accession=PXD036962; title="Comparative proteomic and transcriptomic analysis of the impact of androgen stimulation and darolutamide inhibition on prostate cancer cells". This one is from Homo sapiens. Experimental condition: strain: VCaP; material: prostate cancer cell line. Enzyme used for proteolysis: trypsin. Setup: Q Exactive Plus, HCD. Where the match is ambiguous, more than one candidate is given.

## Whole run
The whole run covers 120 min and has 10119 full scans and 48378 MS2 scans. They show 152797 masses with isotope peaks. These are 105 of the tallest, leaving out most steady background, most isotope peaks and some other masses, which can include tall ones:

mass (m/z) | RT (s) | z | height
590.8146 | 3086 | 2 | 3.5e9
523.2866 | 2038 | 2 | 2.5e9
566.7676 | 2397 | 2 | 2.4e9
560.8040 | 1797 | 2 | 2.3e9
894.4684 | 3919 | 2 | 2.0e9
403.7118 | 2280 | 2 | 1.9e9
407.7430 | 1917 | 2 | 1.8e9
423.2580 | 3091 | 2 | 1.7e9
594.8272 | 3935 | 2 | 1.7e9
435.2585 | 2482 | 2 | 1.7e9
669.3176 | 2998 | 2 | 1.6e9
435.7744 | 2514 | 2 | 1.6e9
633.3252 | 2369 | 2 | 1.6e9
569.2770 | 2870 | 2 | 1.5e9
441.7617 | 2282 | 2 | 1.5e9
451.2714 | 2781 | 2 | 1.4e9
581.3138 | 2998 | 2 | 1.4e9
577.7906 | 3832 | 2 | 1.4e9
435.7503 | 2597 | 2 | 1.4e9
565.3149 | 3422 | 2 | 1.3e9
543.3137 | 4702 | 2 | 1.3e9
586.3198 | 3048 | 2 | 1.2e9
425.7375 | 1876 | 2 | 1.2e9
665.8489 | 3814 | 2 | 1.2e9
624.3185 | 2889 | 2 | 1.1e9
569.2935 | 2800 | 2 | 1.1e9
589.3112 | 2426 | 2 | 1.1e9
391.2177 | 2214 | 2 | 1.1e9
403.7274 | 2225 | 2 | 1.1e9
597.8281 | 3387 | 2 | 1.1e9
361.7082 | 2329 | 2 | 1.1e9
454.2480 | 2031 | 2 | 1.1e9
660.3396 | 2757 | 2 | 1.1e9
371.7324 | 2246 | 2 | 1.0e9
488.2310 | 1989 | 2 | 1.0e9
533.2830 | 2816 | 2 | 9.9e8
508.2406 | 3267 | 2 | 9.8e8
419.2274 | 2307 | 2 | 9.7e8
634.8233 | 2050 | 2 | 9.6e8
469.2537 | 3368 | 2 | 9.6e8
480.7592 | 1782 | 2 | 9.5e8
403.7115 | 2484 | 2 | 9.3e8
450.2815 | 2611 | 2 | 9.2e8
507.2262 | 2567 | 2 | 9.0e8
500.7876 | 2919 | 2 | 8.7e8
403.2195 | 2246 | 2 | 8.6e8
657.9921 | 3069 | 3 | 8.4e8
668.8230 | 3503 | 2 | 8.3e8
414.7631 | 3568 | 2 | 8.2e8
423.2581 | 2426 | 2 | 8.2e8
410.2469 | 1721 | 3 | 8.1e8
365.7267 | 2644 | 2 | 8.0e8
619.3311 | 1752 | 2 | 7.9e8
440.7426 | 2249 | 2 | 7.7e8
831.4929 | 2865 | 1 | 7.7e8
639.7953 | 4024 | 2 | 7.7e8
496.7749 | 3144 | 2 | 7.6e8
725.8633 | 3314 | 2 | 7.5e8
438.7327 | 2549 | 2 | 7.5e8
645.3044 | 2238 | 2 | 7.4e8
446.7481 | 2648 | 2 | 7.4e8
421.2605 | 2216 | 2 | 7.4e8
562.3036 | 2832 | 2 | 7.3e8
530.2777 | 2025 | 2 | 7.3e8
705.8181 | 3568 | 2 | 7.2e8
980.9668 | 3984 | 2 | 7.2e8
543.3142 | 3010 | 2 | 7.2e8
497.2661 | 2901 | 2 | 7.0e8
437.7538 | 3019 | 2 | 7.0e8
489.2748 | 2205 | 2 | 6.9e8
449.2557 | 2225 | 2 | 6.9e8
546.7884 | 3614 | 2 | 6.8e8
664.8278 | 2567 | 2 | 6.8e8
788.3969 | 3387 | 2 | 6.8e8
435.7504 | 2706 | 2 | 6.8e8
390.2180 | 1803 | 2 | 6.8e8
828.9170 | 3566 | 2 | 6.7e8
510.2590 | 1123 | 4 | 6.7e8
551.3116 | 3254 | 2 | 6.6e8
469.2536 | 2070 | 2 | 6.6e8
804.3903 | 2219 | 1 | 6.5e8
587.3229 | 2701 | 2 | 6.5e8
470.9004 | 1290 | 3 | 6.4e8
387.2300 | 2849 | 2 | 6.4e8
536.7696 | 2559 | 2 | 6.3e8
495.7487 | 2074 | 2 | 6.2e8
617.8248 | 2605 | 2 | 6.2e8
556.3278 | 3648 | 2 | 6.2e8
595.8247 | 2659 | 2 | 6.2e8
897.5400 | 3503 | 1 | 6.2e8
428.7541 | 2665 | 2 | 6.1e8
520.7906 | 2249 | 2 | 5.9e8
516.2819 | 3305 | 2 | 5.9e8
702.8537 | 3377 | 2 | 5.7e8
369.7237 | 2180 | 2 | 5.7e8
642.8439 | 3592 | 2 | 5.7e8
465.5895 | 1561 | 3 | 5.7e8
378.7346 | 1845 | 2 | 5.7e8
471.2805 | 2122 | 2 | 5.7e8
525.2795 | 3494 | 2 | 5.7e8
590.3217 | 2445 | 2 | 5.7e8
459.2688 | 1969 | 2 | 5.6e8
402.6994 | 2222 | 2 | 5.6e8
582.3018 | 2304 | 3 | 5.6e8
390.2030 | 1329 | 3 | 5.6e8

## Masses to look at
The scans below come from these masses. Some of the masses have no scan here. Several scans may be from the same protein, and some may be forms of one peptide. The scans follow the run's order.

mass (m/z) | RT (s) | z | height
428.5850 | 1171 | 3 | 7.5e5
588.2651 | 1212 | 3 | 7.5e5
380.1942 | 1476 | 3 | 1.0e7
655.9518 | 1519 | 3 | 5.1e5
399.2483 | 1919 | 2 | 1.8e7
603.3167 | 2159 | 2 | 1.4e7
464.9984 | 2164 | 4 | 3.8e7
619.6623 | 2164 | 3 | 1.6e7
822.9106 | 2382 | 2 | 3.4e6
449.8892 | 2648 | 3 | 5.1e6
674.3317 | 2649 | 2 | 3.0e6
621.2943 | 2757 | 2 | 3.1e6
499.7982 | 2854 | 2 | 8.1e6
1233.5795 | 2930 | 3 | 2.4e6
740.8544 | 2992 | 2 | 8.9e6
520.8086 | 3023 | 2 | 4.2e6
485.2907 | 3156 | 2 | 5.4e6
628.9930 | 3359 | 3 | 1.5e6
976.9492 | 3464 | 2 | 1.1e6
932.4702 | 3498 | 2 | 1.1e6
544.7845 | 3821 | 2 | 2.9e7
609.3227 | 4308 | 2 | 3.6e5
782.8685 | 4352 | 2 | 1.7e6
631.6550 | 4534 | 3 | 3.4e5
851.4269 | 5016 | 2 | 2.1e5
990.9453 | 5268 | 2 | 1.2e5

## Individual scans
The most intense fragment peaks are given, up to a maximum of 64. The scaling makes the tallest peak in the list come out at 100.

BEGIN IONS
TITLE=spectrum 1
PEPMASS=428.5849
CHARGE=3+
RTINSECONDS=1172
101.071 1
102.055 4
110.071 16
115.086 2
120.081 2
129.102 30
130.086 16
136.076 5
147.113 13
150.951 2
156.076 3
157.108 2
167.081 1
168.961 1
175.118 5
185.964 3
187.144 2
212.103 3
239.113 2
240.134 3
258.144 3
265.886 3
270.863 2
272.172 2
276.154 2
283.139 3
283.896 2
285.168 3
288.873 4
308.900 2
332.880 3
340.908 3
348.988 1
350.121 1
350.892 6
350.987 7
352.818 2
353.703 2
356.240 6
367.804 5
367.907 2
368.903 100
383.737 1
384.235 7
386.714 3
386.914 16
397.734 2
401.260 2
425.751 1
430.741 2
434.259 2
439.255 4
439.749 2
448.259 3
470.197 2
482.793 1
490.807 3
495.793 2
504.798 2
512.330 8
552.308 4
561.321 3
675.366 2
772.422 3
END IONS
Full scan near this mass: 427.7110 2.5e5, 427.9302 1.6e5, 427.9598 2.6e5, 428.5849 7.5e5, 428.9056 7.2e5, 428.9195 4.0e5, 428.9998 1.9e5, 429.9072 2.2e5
ID: RQVKPNATLEK (high, 99%)
Ions assigned: 101.071 [imm. Q] | 102.055 [imm. E] | 129.102 [y1-H2O] | 130.086 [y1-NH3] | 147.113 [y1] | 258.144 [y2-H2O] | 276.154 [y2] | 283.139 [int PNA] | 285.168 [b2] | 353.703 [b6-NH3++] | 356.240 [a3] | 384.235 [b3] | 386.714 [y7++] | 397.734 [b7++] | 439.255 [b8-H2O++] | 439.749 [b8-NH3++] | 448.259 [b8++] | 495.793 [b9-H2O++] | 504.798 [b9++] | 512.330 [b4] | 561.321 [y5] | 675.366 [y6] | 772.422 [y7]

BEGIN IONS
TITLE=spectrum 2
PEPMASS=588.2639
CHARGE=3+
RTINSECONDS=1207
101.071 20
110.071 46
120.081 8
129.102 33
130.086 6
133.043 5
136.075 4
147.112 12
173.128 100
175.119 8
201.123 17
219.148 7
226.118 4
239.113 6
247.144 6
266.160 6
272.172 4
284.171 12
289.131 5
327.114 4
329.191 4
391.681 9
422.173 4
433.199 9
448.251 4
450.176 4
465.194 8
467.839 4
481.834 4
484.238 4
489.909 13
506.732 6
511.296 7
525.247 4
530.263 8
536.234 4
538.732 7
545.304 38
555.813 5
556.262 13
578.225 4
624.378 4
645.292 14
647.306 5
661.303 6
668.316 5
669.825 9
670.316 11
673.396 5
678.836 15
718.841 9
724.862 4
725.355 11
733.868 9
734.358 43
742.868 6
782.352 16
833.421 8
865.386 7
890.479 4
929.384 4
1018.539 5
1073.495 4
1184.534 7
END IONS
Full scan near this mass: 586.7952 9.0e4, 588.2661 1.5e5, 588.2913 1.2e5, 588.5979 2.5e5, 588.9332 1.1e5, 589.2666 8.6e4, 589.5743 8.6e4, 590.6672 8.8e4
ID: [+42.0106]-M[+15.9949]HTGGETSAC[+57.0215]KPSSVR (fairly high, 90%)
Ions assigned: 110.071 [imm. H] | 133.043 [imm. C(cam)] | 175.119 [y1] | 327.114 [b2] | 448.251 [y4] | 525.247 [y15+++] | 545.304 [y5] | 668.316 [y13++] | 673.396 [y6] | 718.841 [y14++] | 833.421 [y7]

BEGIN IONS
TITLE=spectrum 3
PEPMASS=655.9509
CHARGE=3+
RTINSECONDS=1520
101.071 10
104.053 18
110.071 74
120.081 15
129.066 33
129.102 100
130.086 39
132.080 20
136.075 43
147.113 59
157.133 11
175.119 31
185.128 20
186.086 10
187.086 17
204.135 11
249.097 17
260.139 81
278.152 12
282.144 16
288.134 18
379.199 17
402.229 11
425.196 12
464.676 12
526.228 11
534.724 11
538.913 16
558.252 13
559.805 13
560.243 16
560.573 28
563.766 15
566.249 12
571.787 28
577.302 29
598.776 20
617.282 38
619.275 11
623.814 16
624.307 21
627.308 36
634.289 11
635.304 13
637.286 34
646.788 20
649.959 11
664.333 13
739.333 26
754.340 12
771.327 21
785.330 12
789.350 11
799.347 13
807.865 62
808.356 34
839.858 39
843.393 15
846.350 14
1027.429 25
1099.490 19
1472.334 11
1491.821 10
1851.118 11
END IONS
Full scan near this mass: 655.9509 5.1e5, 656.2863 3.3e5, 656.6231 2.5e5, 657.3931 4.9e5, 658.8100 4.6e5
ID: TWHERDQDM[+15.9949]SSPTTMK (high, 99%)
Ions assigned: 101.071 [imm. Q] | 104.053 [imm. M] | 110.071 [imm. H] | 129.102 [y1-H2O] | 130.086 [y1-NH3] | 147.113 [y1] | 260.139 [a2] | 278.152 [y2] | 288.134 [b2] | 379.199 [y3] | 425.196 [b3] | 534.724 [b8++] | 560.243 [y14+++] | 560.573 [y14+++ iso1] | 577.302 [y5] | 664.333 [y6] | 739.333 [y13-CH4SO++] | 771.327 [y13++] | 785.330 [b13-H2O++] | 807.865 [y14-CH4SO++] | 839.858 [y14++]

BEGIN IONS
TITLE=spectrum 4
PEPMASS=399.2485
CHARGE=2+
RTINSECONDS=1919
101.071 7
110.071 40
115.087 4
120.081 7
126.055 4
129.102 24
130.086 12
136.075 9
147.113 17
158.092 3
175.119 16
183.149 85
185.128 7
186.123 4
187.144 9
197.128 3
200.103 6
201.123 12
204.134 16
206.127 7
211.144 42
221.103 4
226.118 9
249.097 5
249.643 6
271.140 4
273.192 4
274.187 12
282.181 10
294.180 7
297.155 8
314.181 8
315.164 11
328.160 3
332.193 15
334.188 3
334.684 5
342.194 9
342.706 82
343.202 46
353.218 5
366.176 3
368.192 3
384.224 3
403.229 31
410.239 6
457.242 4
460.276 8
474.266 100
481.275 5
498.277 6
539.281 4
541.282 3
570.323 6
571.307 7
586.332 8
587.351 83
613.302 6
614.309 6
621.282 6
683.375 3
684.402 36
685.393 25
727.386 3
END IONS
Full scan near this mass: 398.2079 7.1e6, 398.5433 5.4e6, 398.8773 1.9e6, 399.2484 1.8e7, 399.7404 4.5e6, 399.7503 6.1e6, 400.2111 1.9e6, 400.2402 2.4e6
ID: LPLAAQGK (high, 99%)
Ions assigned: 101.071 [imm. Q] | 129.102 [y1-H2O] | 130.086 [y1-NH3] | 147.113 [y1] | 183.149 [a2] | 185.128 [int LA] | 186.123 [y2-H2O] | 200.103 [int AQ] | 204.134 [y2] | 211.144 [b2] | 271.140 [int AAQ] | 282.181 [int PLA] | 294.180 [y6++] | 314.181 [y3-H2O] | 315.164 [y3-NH3] | 328.160 [int AAQG] | 332.193 [y3] | 342.706 [y7++] | 353.218 [int PLAA] | 384.224 [int LAAQ] | 403.229 [y4] | 457.242 [y5-NH3] | 474.266 [y5] | 481.275 [int PLAAQ] | 570.323 [y6-NH3] | 587.351 [y6] | 684.402 [y7]

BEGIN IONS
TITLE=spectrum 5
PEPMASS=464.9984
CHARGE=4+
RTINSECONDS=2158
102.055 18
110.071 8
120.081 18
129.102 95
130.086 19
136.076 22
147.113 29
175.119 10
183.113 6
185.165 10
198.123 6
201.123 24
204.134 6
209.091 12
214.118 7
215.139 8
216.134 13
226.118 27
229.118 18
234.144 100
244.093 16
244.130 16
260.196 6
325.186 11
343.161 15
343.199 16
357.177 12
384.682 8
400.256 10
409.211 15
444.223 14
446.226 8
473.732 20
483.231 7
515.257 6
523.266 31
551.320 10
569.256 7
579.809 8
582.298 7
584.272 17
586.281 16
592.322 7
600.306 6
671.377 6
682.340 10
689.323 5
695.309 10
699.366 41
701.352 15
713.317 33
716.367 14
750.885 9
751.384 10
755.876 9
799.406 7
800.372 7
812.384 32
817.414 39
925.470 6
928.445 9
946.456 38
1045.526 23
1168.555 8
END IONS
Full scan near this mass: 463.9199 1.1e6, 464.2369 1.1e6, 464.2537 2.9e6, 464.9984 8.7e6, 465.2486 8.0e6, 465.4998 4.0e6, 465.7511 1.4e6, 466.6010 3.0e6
ID: IDKVNEIVETNRPDSK (high, 99%)
Ions assigned: 102.055 [imm. E] | 129.102 [y1-H2O] | 130.086 [y1-NH3] | 147.113 [y1] | 201.123 [a2] | 214.118 [int VN] | 216.134 [y2-H2O] | 229.118 [b2] | 234.144 [y2] | 244.093 [int NE] | 244.130 [int DK] | 343.161 [int VNE] | 343.199 [int DKV] | 357.177 [int NEI] | 409.211 [y7++] | 446.226 [y4] | 473.732 [y8++] | 483.231 [int NRPD] | 523.266 [y9++] | 579.809 [y10++] | 682.340 [b6-NH3] | 699.366 [b6] | 701.352 [y12++] | 716.367 [y6] | 750.885 [y13++] | 751.384 [y13++ iso1] | 799.406 [y7-H2O] | 817.414 [y7] | 928.445 [y8-H2O] | 946.456 [y8] | 1045.526 [y9]

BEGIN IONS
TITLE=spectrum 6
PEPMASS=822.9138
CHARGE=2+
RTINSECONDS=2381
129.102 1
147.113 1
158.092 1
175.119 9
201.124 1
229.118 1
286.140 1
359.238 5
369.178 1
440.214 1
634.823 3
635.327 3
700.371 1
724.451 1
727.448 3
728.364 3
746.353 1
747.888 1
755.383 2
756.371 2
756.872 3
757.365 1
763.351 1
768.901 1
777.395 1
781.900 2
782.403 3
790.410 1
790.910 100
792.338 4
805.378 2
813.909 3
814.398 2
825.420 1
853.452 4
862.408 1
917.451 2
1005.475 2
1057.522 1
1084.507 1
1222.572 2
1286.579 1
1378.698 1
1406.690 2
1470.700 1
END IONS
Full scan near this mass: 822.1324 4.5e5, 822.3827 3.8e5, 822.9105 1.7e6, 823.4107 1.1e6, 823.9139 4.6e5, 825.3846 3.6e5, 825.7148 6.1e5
ID: [+27.9949]-SIGTANRPM[+15.9949]GAGEALR (very low, 35%)
Ions assigned: 158.092 [y1-NH3] | 175.119 [y1] | 201.124 [a2] | 229.118 [b2] | 286.140 [b3] | 359.238 [y3] | 369.178 [b4-H2O] | 440.214 [b5-H2O] | 700.371 [a7] | 728.364 [b7] | 790.910 [precursor-CH4SO++] | 813.909 [precursor-H2O++] | 814.398 [precursor-NH3++] | 825.420 [b8] | 853.452 [y9-CH4SO] | 917.451 [y9] | 1222.572 [b13-CH4SO] | 1286.579 [b13] | 1470.700 [b15]

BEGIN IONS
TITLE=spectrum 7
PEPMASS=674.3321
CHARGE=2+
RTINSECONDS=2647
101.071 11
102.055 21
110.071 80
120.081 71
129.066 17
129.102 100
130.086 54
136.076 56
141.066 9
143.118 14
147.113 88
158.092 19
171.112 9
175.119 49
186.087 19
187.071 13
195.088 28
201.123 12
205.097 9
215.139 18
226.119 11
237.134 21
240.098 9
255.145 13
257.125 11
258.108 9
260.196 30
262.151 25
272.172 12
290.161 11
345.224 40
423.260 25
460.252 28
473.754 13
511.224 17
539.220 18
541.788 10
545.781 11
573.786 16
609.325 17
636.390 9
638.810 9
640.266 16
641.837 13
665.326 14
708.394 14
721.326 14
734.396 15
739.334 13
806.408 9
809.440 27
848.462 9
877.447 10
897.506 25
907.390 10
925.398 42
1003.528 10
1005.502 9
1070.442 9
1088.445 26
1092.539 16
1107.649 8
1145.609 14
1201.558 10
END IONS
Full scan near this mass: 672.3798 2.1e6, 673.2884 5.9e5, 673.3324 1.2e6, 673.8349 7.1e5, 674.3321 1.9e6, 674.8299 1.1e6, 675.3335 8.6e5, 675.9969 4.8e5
ID: AGESGHTVADYLK (high, 99%)
Ions assigned: 101.071 [a2] | 102.055 [imm. E] | 110.071 [imm. H] | 129.066 [b2] | 129.102 [y1-H2O] | 130.086 [y1-NH3] | 136.076 [imm. Y] | 143.118 [int VA-CO] | 147.113 [y1] | 171.112 [int VA] | 187.071 [int GE] | 195.088 [int GH] | 201.123 [int TV] | 240.098 [b3-H2O] | 258.108 [b3] | 260.196 [y2] | 423.260 [y3] | 473.754 [y8++] | 511.224 [a6] | 539.220 [b6] | 545.781 [y10++] | 609.325 [y5] | 638.810 [y12++] | 640.266 [b7] | 665.326 [precursor-H2O++] | 708.394 [y6] | 721.326 [b8-H2O] | 739.334 [b8] | 809.440 [y7] | 907.390 [b10-H2O] | 925.398 [b10] | 1003.528 [y9] | 1070.442 [b11-H2O] | 1088.445 [b11] | 1201.558 [b12]

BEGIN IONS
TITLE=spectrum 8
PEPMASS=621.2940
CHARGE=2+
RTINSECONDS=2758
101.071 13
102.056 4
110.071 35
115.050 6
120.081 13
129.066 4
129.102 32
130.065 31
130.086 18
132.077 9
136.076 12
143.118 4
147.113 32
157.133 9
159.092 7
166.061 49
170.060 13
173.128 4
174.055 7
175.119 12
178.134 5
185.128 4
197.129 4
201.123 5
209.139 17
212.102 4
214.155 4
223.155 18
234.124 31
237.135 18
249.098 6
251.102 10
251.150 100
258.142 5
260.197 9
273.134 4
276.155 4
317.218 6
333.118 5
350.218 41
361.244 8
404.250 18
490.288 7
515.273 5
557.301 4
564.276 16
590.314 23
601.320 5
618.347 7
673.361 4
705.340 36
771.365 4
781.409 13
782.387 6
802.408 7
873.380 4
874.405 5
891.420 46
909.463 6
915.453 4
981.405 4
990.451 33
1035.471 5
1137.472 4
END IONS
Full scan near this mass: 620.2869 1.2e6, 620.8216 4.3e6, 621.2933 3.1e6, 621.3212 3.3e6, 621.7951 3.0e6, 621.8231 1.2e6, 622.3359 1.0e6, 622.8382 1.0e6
ID: NW[+31.9898]QYQETIK (fairly high, 90%)
Ions assigned: 101.071 [imm. Q] | 102.056 [imm. E] | 129.102 [y1-H2O] | 130.086 [y1-NH3] | 136.076 [imm. Y] | 147.113 [y1] | 159.092 [imm. W] | 237.135 [y4-NH3++] | 260.197 [y2] | 333.118 [b2] | 361.244 [y3] | 490.288 [y4] | 564.276 [y8++] | 601.320 [y5-NH3] | 618.347 [y5] | 781.409 [y6] | 909.463 [y7]

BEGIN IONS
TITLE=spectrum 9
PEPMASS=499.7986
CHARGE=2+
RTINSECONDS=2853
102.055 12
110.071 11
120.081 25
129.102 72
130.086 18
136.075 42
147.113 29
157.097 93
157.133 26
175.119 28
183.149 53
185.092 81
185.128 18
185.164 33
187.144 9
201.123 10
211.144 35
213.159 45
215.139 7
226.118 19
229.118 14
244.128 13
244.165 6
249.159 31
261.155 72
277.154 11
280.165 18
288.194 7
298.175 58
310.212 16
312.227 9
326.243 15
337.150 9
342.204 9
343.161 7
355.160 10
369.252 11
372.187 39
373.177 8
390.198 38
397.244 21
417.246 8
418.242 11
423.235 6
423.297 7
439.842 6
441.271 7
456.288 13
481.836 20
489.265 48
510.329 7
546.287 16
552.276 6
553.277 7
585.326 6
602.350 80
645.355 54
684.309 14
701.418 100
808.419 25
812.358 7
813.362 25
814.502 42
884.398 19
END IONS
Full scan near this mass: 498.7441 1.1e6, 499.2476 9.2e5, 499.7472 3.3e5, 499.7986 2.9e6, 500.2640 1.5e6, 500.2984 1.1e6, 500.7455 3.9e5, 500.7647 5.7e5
ID: SPIVLVENK (high, 99%)
Ions assigned: 102.055 [imm. E] | 129.102 [y1-H2O] | 130.086 [y1-NH3] | 147.113 [y1] | 157.097 [a2] | 183.149 [int PI-CO] | 185.092 [b2] | 185.164 [int IV-CO] | 201.123 [int VE-CO] | 211.144 [int PI] | 213.159 [int IV] | 229.118 [int VE] | 244.128 [y2-NH3] | 261.155 [y2] | 280.165 [b3-H2O] | 298.175 [b3] | 310.212 [int PIV] | 312.227 [int VLV] | 326.243 [int IVL] | 342.204 [y6-H2O++] | 343.161 [int VEN] | 369.252 [a4] | 372.187 [y3-H2O] | 390.198 [y3] | 397.244 [b4] | 423.297 [int PIVL] | 441.271 [int VLVE] | 489.265 [y4] | 510.329 [b5] | 585.326 [y5-NH3] | 602.350 [y5] | 701.418 [y6] | 814.502 [y7]

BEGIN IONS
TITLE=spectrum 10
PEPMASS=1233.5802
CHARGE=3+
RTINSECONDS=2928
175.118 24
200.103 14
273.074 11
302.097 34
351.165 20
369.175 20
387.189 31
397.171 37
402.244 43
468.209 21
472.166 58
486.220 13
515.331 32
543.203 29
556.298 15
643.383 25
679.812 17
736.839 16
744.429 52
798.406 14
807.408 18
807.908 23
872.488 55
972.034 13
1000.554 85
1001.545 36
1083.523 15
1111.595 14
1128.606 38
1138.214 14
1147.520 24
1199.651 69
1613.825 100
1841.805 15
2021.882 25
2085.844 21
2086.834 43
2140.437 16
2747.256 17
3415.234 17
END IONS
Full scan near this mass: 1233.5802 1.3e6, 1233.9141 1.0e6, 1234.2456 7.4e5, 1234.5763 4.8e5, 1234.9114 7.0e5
ID: unidentified

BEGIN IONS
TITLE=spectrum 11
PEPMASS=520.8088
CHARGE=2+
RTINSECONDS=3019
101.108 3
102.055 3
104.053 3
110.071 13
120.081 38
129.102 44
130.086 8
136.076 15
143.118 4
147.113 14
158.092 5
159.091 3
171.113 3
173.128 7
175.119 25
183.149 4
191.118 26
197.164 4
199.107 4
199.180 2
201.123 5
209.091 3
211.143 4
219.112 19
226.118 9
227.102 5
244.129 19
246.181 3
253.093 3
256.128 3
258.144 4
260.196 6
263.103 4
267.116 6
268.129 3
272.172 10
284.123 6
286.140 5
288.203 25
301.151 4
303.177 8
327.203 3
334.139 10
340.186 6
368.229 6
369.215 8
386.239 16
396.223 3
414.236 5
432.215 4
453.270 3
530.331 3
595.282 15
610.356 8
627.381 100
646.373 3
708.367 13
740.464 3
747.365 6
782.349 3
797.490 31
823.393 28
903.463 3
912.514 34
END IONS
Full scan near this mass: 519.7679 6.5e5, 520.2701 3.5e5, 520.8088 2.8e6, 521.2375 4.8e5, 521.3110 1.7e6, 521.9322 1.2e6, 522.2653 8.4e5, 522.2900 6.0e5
ID: KN[+0.9840]GIPLELR (high, 99%)
Ions assigned: 101.108 [a1] | 102.055 [imm. E] | 143.118 [int GI-CO] | 158.092 [y1-NH3] | 171.113 [int GI] | 175.119 [y1] | 183.149 [int IP-CO] | 199.107 [b4-NH3++] | 211.143 [int IP] | 226.118 [b2-H2O] | 227.102 [b2-NH3] | 244.129 [b2] | 284.123 [b3-NH3] | 286.140 [int N[+0.9840]GI] | 288.203 [y2] | 301.151 [b3] | 340.186 [int PLE] | 386.239 [a4] | 396.223 [b4-H2O] | 414.236 [b4] | 453.270 [int IPLE] | 530.331 [y4] | 610.356 [y5-NH3] | 627.381 [y5] | 740.464 [y6] | 797.490 [y7] | 912.514 [y8]

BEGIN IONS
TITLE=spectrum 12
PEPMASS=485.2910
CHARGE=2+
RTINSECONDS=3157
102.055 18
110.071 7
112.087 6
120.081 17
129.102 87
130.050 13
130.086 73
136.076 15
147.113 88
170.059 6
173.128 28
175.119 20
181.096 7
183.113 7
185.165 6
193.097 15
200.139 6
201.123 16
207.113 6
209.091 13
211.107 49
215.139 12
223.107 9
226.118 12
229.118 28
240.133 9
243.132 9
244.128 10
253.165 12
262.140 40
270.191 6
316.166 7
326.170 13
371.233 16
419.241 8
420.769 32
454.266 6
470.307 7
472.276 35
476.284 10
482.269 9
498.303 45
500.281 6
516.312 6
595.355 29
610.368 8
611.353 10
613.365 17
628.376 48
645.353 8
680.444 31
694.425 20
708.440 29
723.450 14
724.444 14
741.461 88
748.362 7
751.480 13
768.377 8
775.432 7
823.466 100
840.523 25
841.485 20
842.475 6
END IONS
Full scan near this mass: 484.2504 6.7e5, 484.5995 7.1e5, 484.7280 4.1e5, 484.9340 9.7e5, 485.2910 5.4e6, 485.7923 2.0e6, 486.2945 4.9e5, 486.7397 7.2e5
ID: [+42.0106]-SVLRPLDK (high, 99%)
Ions assigned: 102.055 [a1] | 112.087 [imm. R-NH3] | 129.102 [y1-H2O] | 130.050 [b1] | 130.086 [y1-NH3] | 147.113 [y1] | 201.123 [a2] | 211.107 [b2-H2O] | 229.118 [b2] | 244.128 [y2-H2O] | 262.140 [y2] | 270.191 [int LR] | 326.170 [int PLD] | 371.233 [y6++] | 420.769 [y7++] | 454.266 [y4-H2O] | 470.307 [a4] | 472.276 [y4] | 476.284 [precursor-H2O++] | 482.269 [int RPLD] | 498.303 [b4] | 595.355 [b5] | 610.368 [y5-H2O] | 611.353 [y5-NH3] | 628.376 [y5] | 680.444 [a6] | 708.440 [b6] | 723.450 [y6-H2O] | 741.461 [y6] | 823.466 [b7] | 840.523 [y7]

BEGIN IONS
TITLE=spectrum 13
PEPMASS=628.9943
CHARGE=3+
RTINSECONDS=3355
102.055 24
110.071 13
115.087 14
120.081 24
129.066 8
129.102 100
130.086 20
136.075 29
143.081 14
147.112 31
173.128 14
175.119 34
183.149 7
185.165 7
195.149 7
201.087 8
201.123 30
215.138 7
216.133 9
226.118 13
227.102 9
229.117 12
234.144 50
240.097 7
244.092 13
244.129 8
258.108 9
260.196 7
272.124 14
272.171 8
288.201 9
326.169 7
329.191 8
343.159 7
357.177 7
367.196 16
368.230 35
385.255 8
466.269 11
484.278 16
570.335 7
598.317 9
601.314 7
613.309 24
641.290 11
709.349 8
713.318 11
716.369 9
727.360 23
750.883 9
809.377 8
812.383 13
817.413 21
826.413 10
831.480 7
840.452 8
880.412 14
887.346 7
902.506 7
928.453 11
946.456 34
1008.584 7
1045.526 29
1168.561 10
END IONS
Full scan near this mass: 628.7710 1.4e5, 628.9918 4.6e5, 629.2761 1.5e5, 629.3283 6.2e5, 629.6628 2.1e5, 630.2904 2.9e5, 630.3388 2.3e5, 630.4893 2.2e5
Relative to scan 5, this peptide measures about 28.00 Da heavier. Shared peaks include that scan's y1, y2, y6, y7, y8, y9 and y13++. Shifted by that mass: that scan's b6 to 727.360.
ID: [+27.9949]-IDKVNEIVETNRPDSK (fairly high, 90%)
Ions assigned: 102.055 [imm. E] | 129.102 [y1-H2O] | 130.086 [y1-NH3] | 147.112 [y1] | 216.133 [y2-H2O] | 229.117 [a2] | 234.144 [y2] | 343.159 [int VNE] | 357.177 [int NEI] | 367.196 [b3-H2O] | 466.269 [b4-H2O] | 484.278 [b4] | 598.317 [b5] | 709.349 [b6-H2O] | 716.369 [y6] | 727.360 [b6] | 750.883 [y13++] | 817.413 [y7] | 826.413 [b14++] | 840.452 [b7] | 928.453 [y8-H2O] | 946.456 [y8] | 1045.526 [y9]

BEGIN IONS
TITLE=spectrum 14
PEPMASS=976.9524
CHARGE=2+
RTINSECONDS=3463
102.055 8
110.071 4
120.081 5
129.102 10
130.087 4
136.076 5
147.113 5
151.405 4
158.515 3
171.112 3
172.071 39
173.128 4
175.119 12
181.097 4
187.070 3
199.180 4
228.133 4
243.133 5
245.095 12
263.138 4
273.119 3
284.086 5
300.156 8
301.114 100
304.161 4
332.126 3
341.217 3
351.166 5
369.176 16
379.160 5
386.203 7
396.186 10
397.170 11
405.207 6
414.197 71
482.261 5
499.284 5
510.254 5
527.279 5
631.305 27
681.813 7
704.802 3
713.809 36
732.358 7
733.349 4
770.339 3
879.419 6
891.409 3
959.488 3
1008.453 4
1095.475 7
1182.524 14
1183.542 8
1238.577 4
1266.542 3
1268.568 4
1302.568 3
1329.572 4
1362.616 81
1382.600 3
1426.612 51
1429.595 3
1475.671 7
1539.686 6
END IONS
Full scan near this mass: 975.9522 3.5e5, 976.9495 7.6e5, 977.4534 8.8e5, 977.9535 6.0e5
ID: NGEIIPM[+15.9949]SSEFTPETER (high, 99%)
Ions assigned: 102.055 [imm. E] | 120.081 [imm. F] | 172.071 [b2] | 175.119 [y1] | 187.070 [int GE] | 243.133 [int EI] | 245.095 [int PM[+15.9949]] | 273.119 [a3] | 284.086 [b3-NH3] | 300.156 [int GEI] | 301.114 [b3] | 304.161 [y2] | 332.126 [int PM[+15.9949]S] | 386.203 [a4] | 396.186 [b4-H2O] | 397.170 [b4-NH3] | 405.207 [y3] | 414.197 [b4] | 499.284 [a5] | 510.254 [b5-NH3] | 527.279 [b5] | 631.305 [y5] | 681.813 [y12-CH4SO++] | 704.802 [y12-H2O++] | 713.809 [y12++] | 732.358 [y6] | 879.419 [y7] | 891.409 [y15++] | 1008.453 [y8] | 1095.475 [y9] | 1182.524 [y10] | 1329.572 [y11] | 1362.616 [y12-CH4SO] | 1426.612 [y12] | 1539.686 [y13]

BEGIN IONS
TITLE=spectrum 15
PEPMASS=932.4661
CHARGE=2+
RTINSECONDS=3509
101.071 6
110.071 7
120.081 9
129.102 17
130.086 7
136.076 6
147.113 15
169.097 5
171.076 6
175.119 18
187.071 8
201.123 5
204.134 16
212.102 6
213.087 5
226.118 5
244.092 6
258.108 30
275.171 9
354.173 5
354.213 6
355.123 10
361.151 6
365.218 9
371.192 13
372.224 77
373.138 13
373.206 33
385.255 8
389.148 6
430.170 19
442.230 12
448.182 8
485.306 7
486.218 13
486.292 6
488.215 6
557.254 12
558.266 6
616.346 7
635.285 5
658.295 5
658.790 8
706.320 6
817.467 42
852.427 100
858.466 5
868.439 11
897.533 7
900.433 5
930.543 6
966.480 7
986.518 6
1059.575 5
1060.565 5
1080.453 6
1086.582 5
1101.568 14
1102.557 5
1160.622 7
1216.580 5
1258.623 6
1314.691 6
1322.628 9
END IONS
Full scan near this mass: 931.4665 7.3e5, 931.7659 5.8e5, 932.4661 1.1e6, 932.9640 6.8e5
ID: [+27.9949]-AASDIAM[+15.9949]TELPPTHPIR (fairly high, 90%)
Ions assigned: 110.071 [imm. H] | 171.076 [b2] | 175.119 [y1] | 258.108 [b3] | 355.123 [b4-H2O] | 373.138 [b4] | 385.255 [y3] | 486.218 [b5] | 557.254 [b6] | 817.467 [y7] | 930.543 [y8]

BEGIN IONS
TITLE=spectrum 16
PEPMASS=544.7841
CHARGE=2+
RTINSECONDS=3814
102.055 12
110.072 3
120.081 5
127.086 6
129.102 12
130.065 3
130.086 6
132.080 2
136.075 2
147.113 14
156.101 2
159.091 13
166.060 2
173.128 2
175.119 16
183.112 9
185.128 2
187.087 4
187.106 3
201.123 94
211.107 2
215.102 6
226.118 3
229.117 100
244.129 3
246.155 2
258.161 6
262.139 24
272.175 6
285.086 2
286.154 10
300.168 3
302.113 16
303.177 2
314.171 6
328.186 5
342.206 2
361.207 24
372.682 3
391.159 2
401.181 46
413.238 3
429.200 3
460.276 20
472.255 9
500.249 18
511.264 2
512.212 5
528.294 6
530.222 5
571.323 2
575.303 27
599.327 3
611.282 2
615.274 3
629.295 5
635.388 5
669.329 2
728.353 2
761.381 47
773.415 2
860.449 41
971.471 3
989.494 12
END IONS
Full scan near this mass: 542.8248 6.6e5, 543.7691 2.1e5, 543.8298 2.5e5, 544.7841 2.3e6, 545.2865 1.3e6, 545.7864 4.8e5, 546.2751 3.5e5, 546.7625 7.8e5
ID: VEVWDVVDK (high, 99%)
Ions assigned: 102.055 [imm. E] | 129.102 [y1-H2O] | 130.086 [y1-NH3] | 147.113 [y1] | 159.091 [imm. W] | 187.106 [int DV-CO] | 201.123 [a2] | 211.107 [b2-H2O] | 215.102 [int DV] | 229.117 [b2] | 244.129 [y2-H2O] | 258.161 [int VW-CO] | 262.139 [y2] | 286.154 [int VW] | 302.113 [int WD] | 314.171 [int DVV] | 328.186 [b3] | 361.207 [y3] | 372.682 [y6-NH3++] | 401.181 [int VWD] | 429.200 [int DVVD] | 460.276 [y4] | 500.249 [int VWDV] | 530.222 [int EVWD] | 575.303 [y5] | 611.282 [b5-H2O] | 629.295 [b5] | 728.353 [b6] | 761.381 [y6] | 860.449 [y7] | 989.494 [y8]

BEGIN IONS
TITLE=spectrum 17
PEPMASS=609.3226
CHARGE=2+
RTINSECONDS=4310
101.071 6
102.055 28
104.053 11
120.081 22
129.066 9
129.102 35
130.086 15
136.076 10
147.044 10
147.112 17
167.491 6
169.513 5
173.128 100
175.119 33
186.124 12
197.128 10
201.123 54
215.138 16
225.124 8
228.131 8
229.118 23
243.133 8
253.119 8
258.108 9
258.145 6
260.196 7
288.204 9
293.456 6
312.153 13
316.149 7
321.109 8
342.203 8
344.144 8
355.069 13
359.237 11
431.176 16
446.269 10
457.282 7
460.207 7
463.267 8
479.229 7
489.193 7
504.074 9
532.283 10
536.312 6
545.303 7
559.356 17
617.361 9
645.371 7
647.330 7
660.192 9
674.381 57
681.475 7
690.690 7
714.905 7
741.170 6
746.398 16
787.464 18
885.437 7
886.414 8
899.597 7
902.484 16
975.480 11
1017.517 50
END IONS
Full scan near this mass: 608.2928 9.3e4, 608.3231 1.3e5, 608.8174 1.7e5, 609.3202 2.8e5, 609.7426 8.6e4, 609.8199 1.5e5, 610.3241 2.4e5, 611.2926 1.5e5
ID: SLDDIDLSALR (high, 99%)
Ions assigned: 173.128 [a2] | 175.119 [y1] | 201.123 [b2] | 229.118 [int LD] | 288.204 [y2] | 316.149 [b3] | 342.203 [int IDL] | 344.144 [int LDD] | 359.237 [y3] | 431.176 [b4] | 446.269 [y4] | 559.356 [y5] | 674.381 [y6] | 787.464 [y7] | 902.484 [y8] | 1017.517 [y9]

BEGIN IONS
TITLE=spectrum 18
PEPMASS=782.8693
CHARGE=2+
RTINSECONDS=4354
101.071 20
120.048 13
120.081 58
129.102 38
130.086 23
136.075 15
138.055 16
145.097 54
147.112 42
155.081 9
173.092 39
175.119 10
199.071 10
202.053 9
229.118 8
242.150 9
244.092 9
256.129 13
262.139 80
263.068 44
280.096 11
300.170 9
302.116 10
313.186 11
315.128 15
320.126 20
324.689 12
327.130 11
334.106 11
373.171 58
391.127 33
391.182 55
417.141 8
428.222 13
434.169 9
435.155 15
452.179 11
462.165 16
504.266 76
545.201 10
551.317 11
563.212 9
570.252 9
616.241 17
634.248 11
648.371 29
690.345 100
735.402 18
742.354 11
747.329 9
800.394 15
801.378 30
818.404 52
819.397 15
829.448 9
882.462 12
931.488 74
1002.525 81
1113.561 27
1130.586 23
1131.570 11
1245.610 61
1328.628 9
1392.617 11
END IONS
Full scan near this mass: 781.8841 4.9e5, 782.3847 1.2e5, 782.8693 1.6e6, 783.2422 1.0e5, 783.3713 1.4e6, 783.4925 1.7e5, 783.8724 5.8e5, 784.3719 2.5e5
ID: TAM[+15.9949]DQALQWLEDK (high, 99%)
Ions assigned: 101.071 [imm. Q] | 129.102 [y1-H2O] | 130.086 [y1-NH3] | 145.097 [a2] | 147.112 [y1] | 155.081 [b2-H2O] | 173.092 [b2] | 242.150 [int LQ] | 244.092 [int DQ] | 256.129 [b3-CH4SO] | 262.139 [y2] | 263.068 [int M[+15.9949]D] | 300.170 [int WL] | 302.116 [b3-H2O] | 313.186 [int QAL] | 315.128 [int DQA] | 320.126 [b3] | 334.106 [int AM[+15.9949]D] | 373.171 [y3-H2O] | 391.127 [int M[+15.9949]DQ] | 391.182 [y3] | 417.141 [b4-H2O] | 435.155 [b4] | 462.165 [int AM[+15.9949]DQ] | 504.266 [y4] | 545.201 [b5-H2O] | 563.212 [b5] | 570.252 [b6-CH4SO] | 616.241 [b6-H2O] | 634.248 [b6] | 690.345 [y5] | 747.329 [b7] | 800.394 [y6-H2O] | 801.378 [y6-NH3] | 818.404 [y6] | 931.488 [y7] | 1002.525 [y8] | 1113.561 [y9-NH3] | 1130.586 [y9] | 1245.610 [y10]

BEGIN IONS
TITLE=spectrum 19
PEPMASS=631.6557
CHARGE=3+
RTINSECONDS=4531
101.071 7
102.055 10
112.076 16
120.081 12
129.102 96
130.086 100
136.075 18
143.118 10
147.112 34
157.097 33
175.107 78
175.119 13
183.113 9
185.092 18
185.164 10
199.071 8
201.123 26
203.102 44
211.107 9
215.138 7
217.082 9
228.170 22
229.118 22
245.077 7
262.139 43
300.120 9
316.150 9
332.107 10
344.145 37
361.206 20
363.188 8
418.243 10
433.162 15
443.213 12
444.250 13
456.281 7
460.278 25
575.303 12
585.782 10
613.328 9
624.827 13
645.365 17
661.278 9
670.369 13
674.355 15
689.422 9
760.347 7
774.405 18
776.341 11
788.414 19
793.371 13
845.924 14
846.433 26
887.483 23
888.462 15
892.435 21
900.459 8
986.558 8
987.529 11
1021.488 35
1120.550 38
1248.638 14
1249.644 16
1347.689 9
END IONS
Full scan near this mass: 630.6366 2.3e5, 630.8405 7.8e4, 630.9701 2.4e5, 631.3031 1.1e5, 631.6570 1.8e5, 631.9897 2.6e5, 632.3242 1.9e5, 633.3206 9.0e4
Against scan 16, this peptide measures about 804.39 Da heavier. Shared peaks include that scan's y1, y2, y3, y4 and y5.
ID: TTDDIVKVEVW[+31.9898]DVVDK (fairly high, 90%)
Ions assigned: 102.055 [imm. E] | 129.102 [y1-H2O] | 130.086 [y1-NH3] | 147.112 [y1] | 175.107 [a2] | 185.092 [b2-H2O] | 199.071 [int TD-H2O] | 201.123 [int DI-CO] | 203.102 [b2] | 217.082 [int TD] | 228.170 [int VK] | 229.118 [int DI] | 262.139 [y2] | 300.120 [b3-H2O] | 332.107 [int TDD] | 344.145 [int DDI] | 361.206 [y3] | 433.162 [b4] | 443.213 [int DDIV] | 456.281 [int DIVK] | 460.278 [y4] | 575.303 [y5] | 624.827 [y10++] | 674.355 [y11++] | 776.341 [y6-NH3] | 788.414 [y13++] | 793.371 [y6] | 845.924 [y14++] | 846.433 [y14++ iso1] | 892.435 [y7] | 1021.488 [y8] | 1120.550 [y9] | 1248.638 [y10] | 1249.644 [y10 iso1] | 1347.689 [y11]

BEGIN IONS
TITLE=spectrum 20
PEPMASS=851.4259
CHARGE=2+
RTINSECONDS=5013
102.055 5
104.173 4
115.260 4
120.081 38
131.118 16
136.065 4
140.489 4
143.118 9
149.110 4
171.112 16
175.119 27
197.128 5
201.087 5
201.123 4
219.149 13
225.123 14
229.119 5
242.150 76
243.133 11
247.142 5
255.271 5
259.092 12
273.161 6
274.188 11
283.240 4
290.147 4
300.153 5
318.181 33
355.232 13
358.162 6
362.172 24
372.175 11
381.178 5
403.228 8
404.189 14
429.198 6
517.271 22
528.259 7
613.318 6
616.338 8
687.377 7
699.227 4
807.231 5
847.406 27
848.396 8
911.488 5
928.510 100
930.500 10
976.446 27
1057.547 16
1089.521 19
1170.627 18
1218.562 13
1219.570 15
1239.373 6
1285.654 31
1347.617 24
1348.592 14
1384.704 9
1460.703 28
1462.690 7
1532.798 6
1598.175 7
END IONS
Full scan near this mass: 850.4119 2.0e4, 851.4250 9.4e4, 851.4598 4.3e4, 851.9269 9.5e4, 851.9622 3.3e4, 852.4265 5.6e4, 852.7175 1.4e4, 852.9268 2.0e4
ID: IQLEEIEC[+57.0215]AVLNDR (high, 99%)
Ions assigned: 102.055 [imm. E] | 175.119 [y1] | 225.123 [b2-NH3] | 242.150 [b2] | 290.147 [y2] | 355.232 [b3] | 372.175 [int LEE] | 404.189 [y3] | 517.271 [y4] | 613.318 [b5] | 616.338 [y5] | 687.377 [y6] | 847.406 [y7] | 976.446 [y8] | 1089.521 [y9] | 1347.617 [y11] | 1460.703 [y12]
Further peaks fit a co-eluting peptide: AVFVDLEPTVIDEVR, charge 2, m/z 851.45; its peaks: 171.112 [b2] | 274.188 [y2] | 318.181 [b3] | 403.228 [y3] | 928.510 [y8] | 1057.547 [y9] | 1170.627 [y10] | 1285.654 [y11]

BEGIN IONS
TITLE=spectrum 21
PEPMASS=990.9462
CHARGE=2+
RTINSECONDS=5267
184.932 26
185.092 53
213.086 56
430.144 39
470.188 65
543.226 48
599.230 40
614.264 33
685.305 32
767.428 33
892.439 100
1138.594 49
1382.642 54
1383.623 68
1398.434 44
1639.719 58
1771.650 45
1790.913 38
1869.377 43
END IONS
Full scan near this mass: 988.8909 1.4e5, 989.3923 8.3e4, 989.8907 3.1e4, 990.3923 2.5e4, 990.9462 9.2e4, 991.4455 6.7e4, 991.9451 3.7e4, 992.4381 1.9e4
ID: DPEGAEDEFVTSIETWR (fairly high, 85%)
Ions assigned: 185.092 [a2] | 213.086 [b2] | 470.188 [b5] | 599.230 [b6] | 892.439 [y7] | 1138.594 [y9] | 1382.642 [y11]

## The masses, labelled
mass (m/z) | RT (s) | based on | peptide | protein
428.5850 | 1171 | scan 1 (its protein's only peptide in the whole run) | RQVKPNATLEK | CERS4 (rests on one peptide)
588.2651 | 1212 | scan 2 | [+42.0106]-M[+15.9949]HTGGETSAC[+57.0215]KPSSVR | DYRK1A
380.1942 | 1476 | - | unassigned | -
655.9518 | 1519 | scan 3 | TWHERDQDM[+15.9949]SSPTTMK | NFIB
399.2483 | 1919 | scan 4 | LPLAAQGK | UBE3A
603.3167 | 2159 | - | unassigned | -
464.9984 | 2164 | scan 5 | IDKVNEIVETNRPDSK | PSMD6
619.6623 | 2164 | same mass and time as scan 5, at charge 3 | IDKVNEIVETNRPDSK | PSMD6
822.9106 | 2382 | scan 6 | [+27.9949]-SIGTANRPM[+15.9949]GAGEALR (only a guess) | ILF3, if the peptide is right
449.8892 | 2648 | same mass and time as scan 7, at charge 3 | AGESGHTVADYLK | DYRK1A
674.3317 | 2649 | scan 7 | AGESGHTVADYLK | DYRK1A
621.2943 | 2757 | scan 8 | NW[+31.9898]QYQETIK | PSMD6
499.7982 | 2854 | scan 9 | SPIVLVENK | PTAR1
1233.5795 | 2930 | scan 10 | unassigned | -
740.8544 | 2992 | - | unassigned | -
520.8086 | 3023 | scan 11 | KN[+0.9840]GIPLELR | GSTT2B (or a close relative)
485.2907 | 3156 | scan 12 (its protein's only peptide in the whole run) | [+42.0106]-SVLRPLDK | CENPM (rests on one peptide)
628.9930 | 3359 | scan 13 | [+27.9949]-IDKVNEIVETNRPDSK | PSMD6
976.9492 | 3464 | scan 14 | NGEIIPM[+15.9949]SSEFTPETER | PPM1H
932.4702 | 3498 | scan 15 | [+27.9949]-AASDIAM[+15.9949]TELPPTHPIR | YWHAE
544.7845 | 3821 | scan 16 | VEVWDVVDK | RABL6
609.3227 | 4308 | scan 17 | SLDDIDLSALR | MINK1
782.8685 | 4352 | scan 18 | TAM[+15.9949]DQALQWLEDK | GSTT2B (or a close relative)
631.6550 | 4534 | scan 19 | TTDDIVKVEVW[+31.9898]DVVDK | RABL6
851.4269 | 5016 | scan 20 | IQLEEIEC[+57.0215]AVLNDR | AFTPH
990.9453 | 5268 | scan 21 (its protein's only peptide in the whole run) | DPEGAEDEFVTSIETWR | ABHD4 (rests on one peptide)

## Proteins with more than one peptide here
- Scans 2 and 7: 2 peptides of Dual specificity tyrosine-phosphorylation-regulated kinase 1A (DYRK1A, Q13627). These scans cover residues 1-16 and 439-451 of its 763 residues.
- Scans 5, 8 and 13: 2 peptides of 26S proteasome non-ATPase regulatory subunit 6 (PSMD6, Q15008). These scans cover residues 347-371 of its 389 residues.
- Scans 11 and 18: 2 peptides of Glutathione S-transferase theta-2B (GSTT2B, P0CG30). These scans cover residues 23-31 and 137-149 of its 244 residues. Each could also come from a close relative.
- Scans 16 and 19: 2 peptides of Rab-like protein 6 (RABL6, Q3YEC7). These scans cover residues 89-104 of its 729 residues.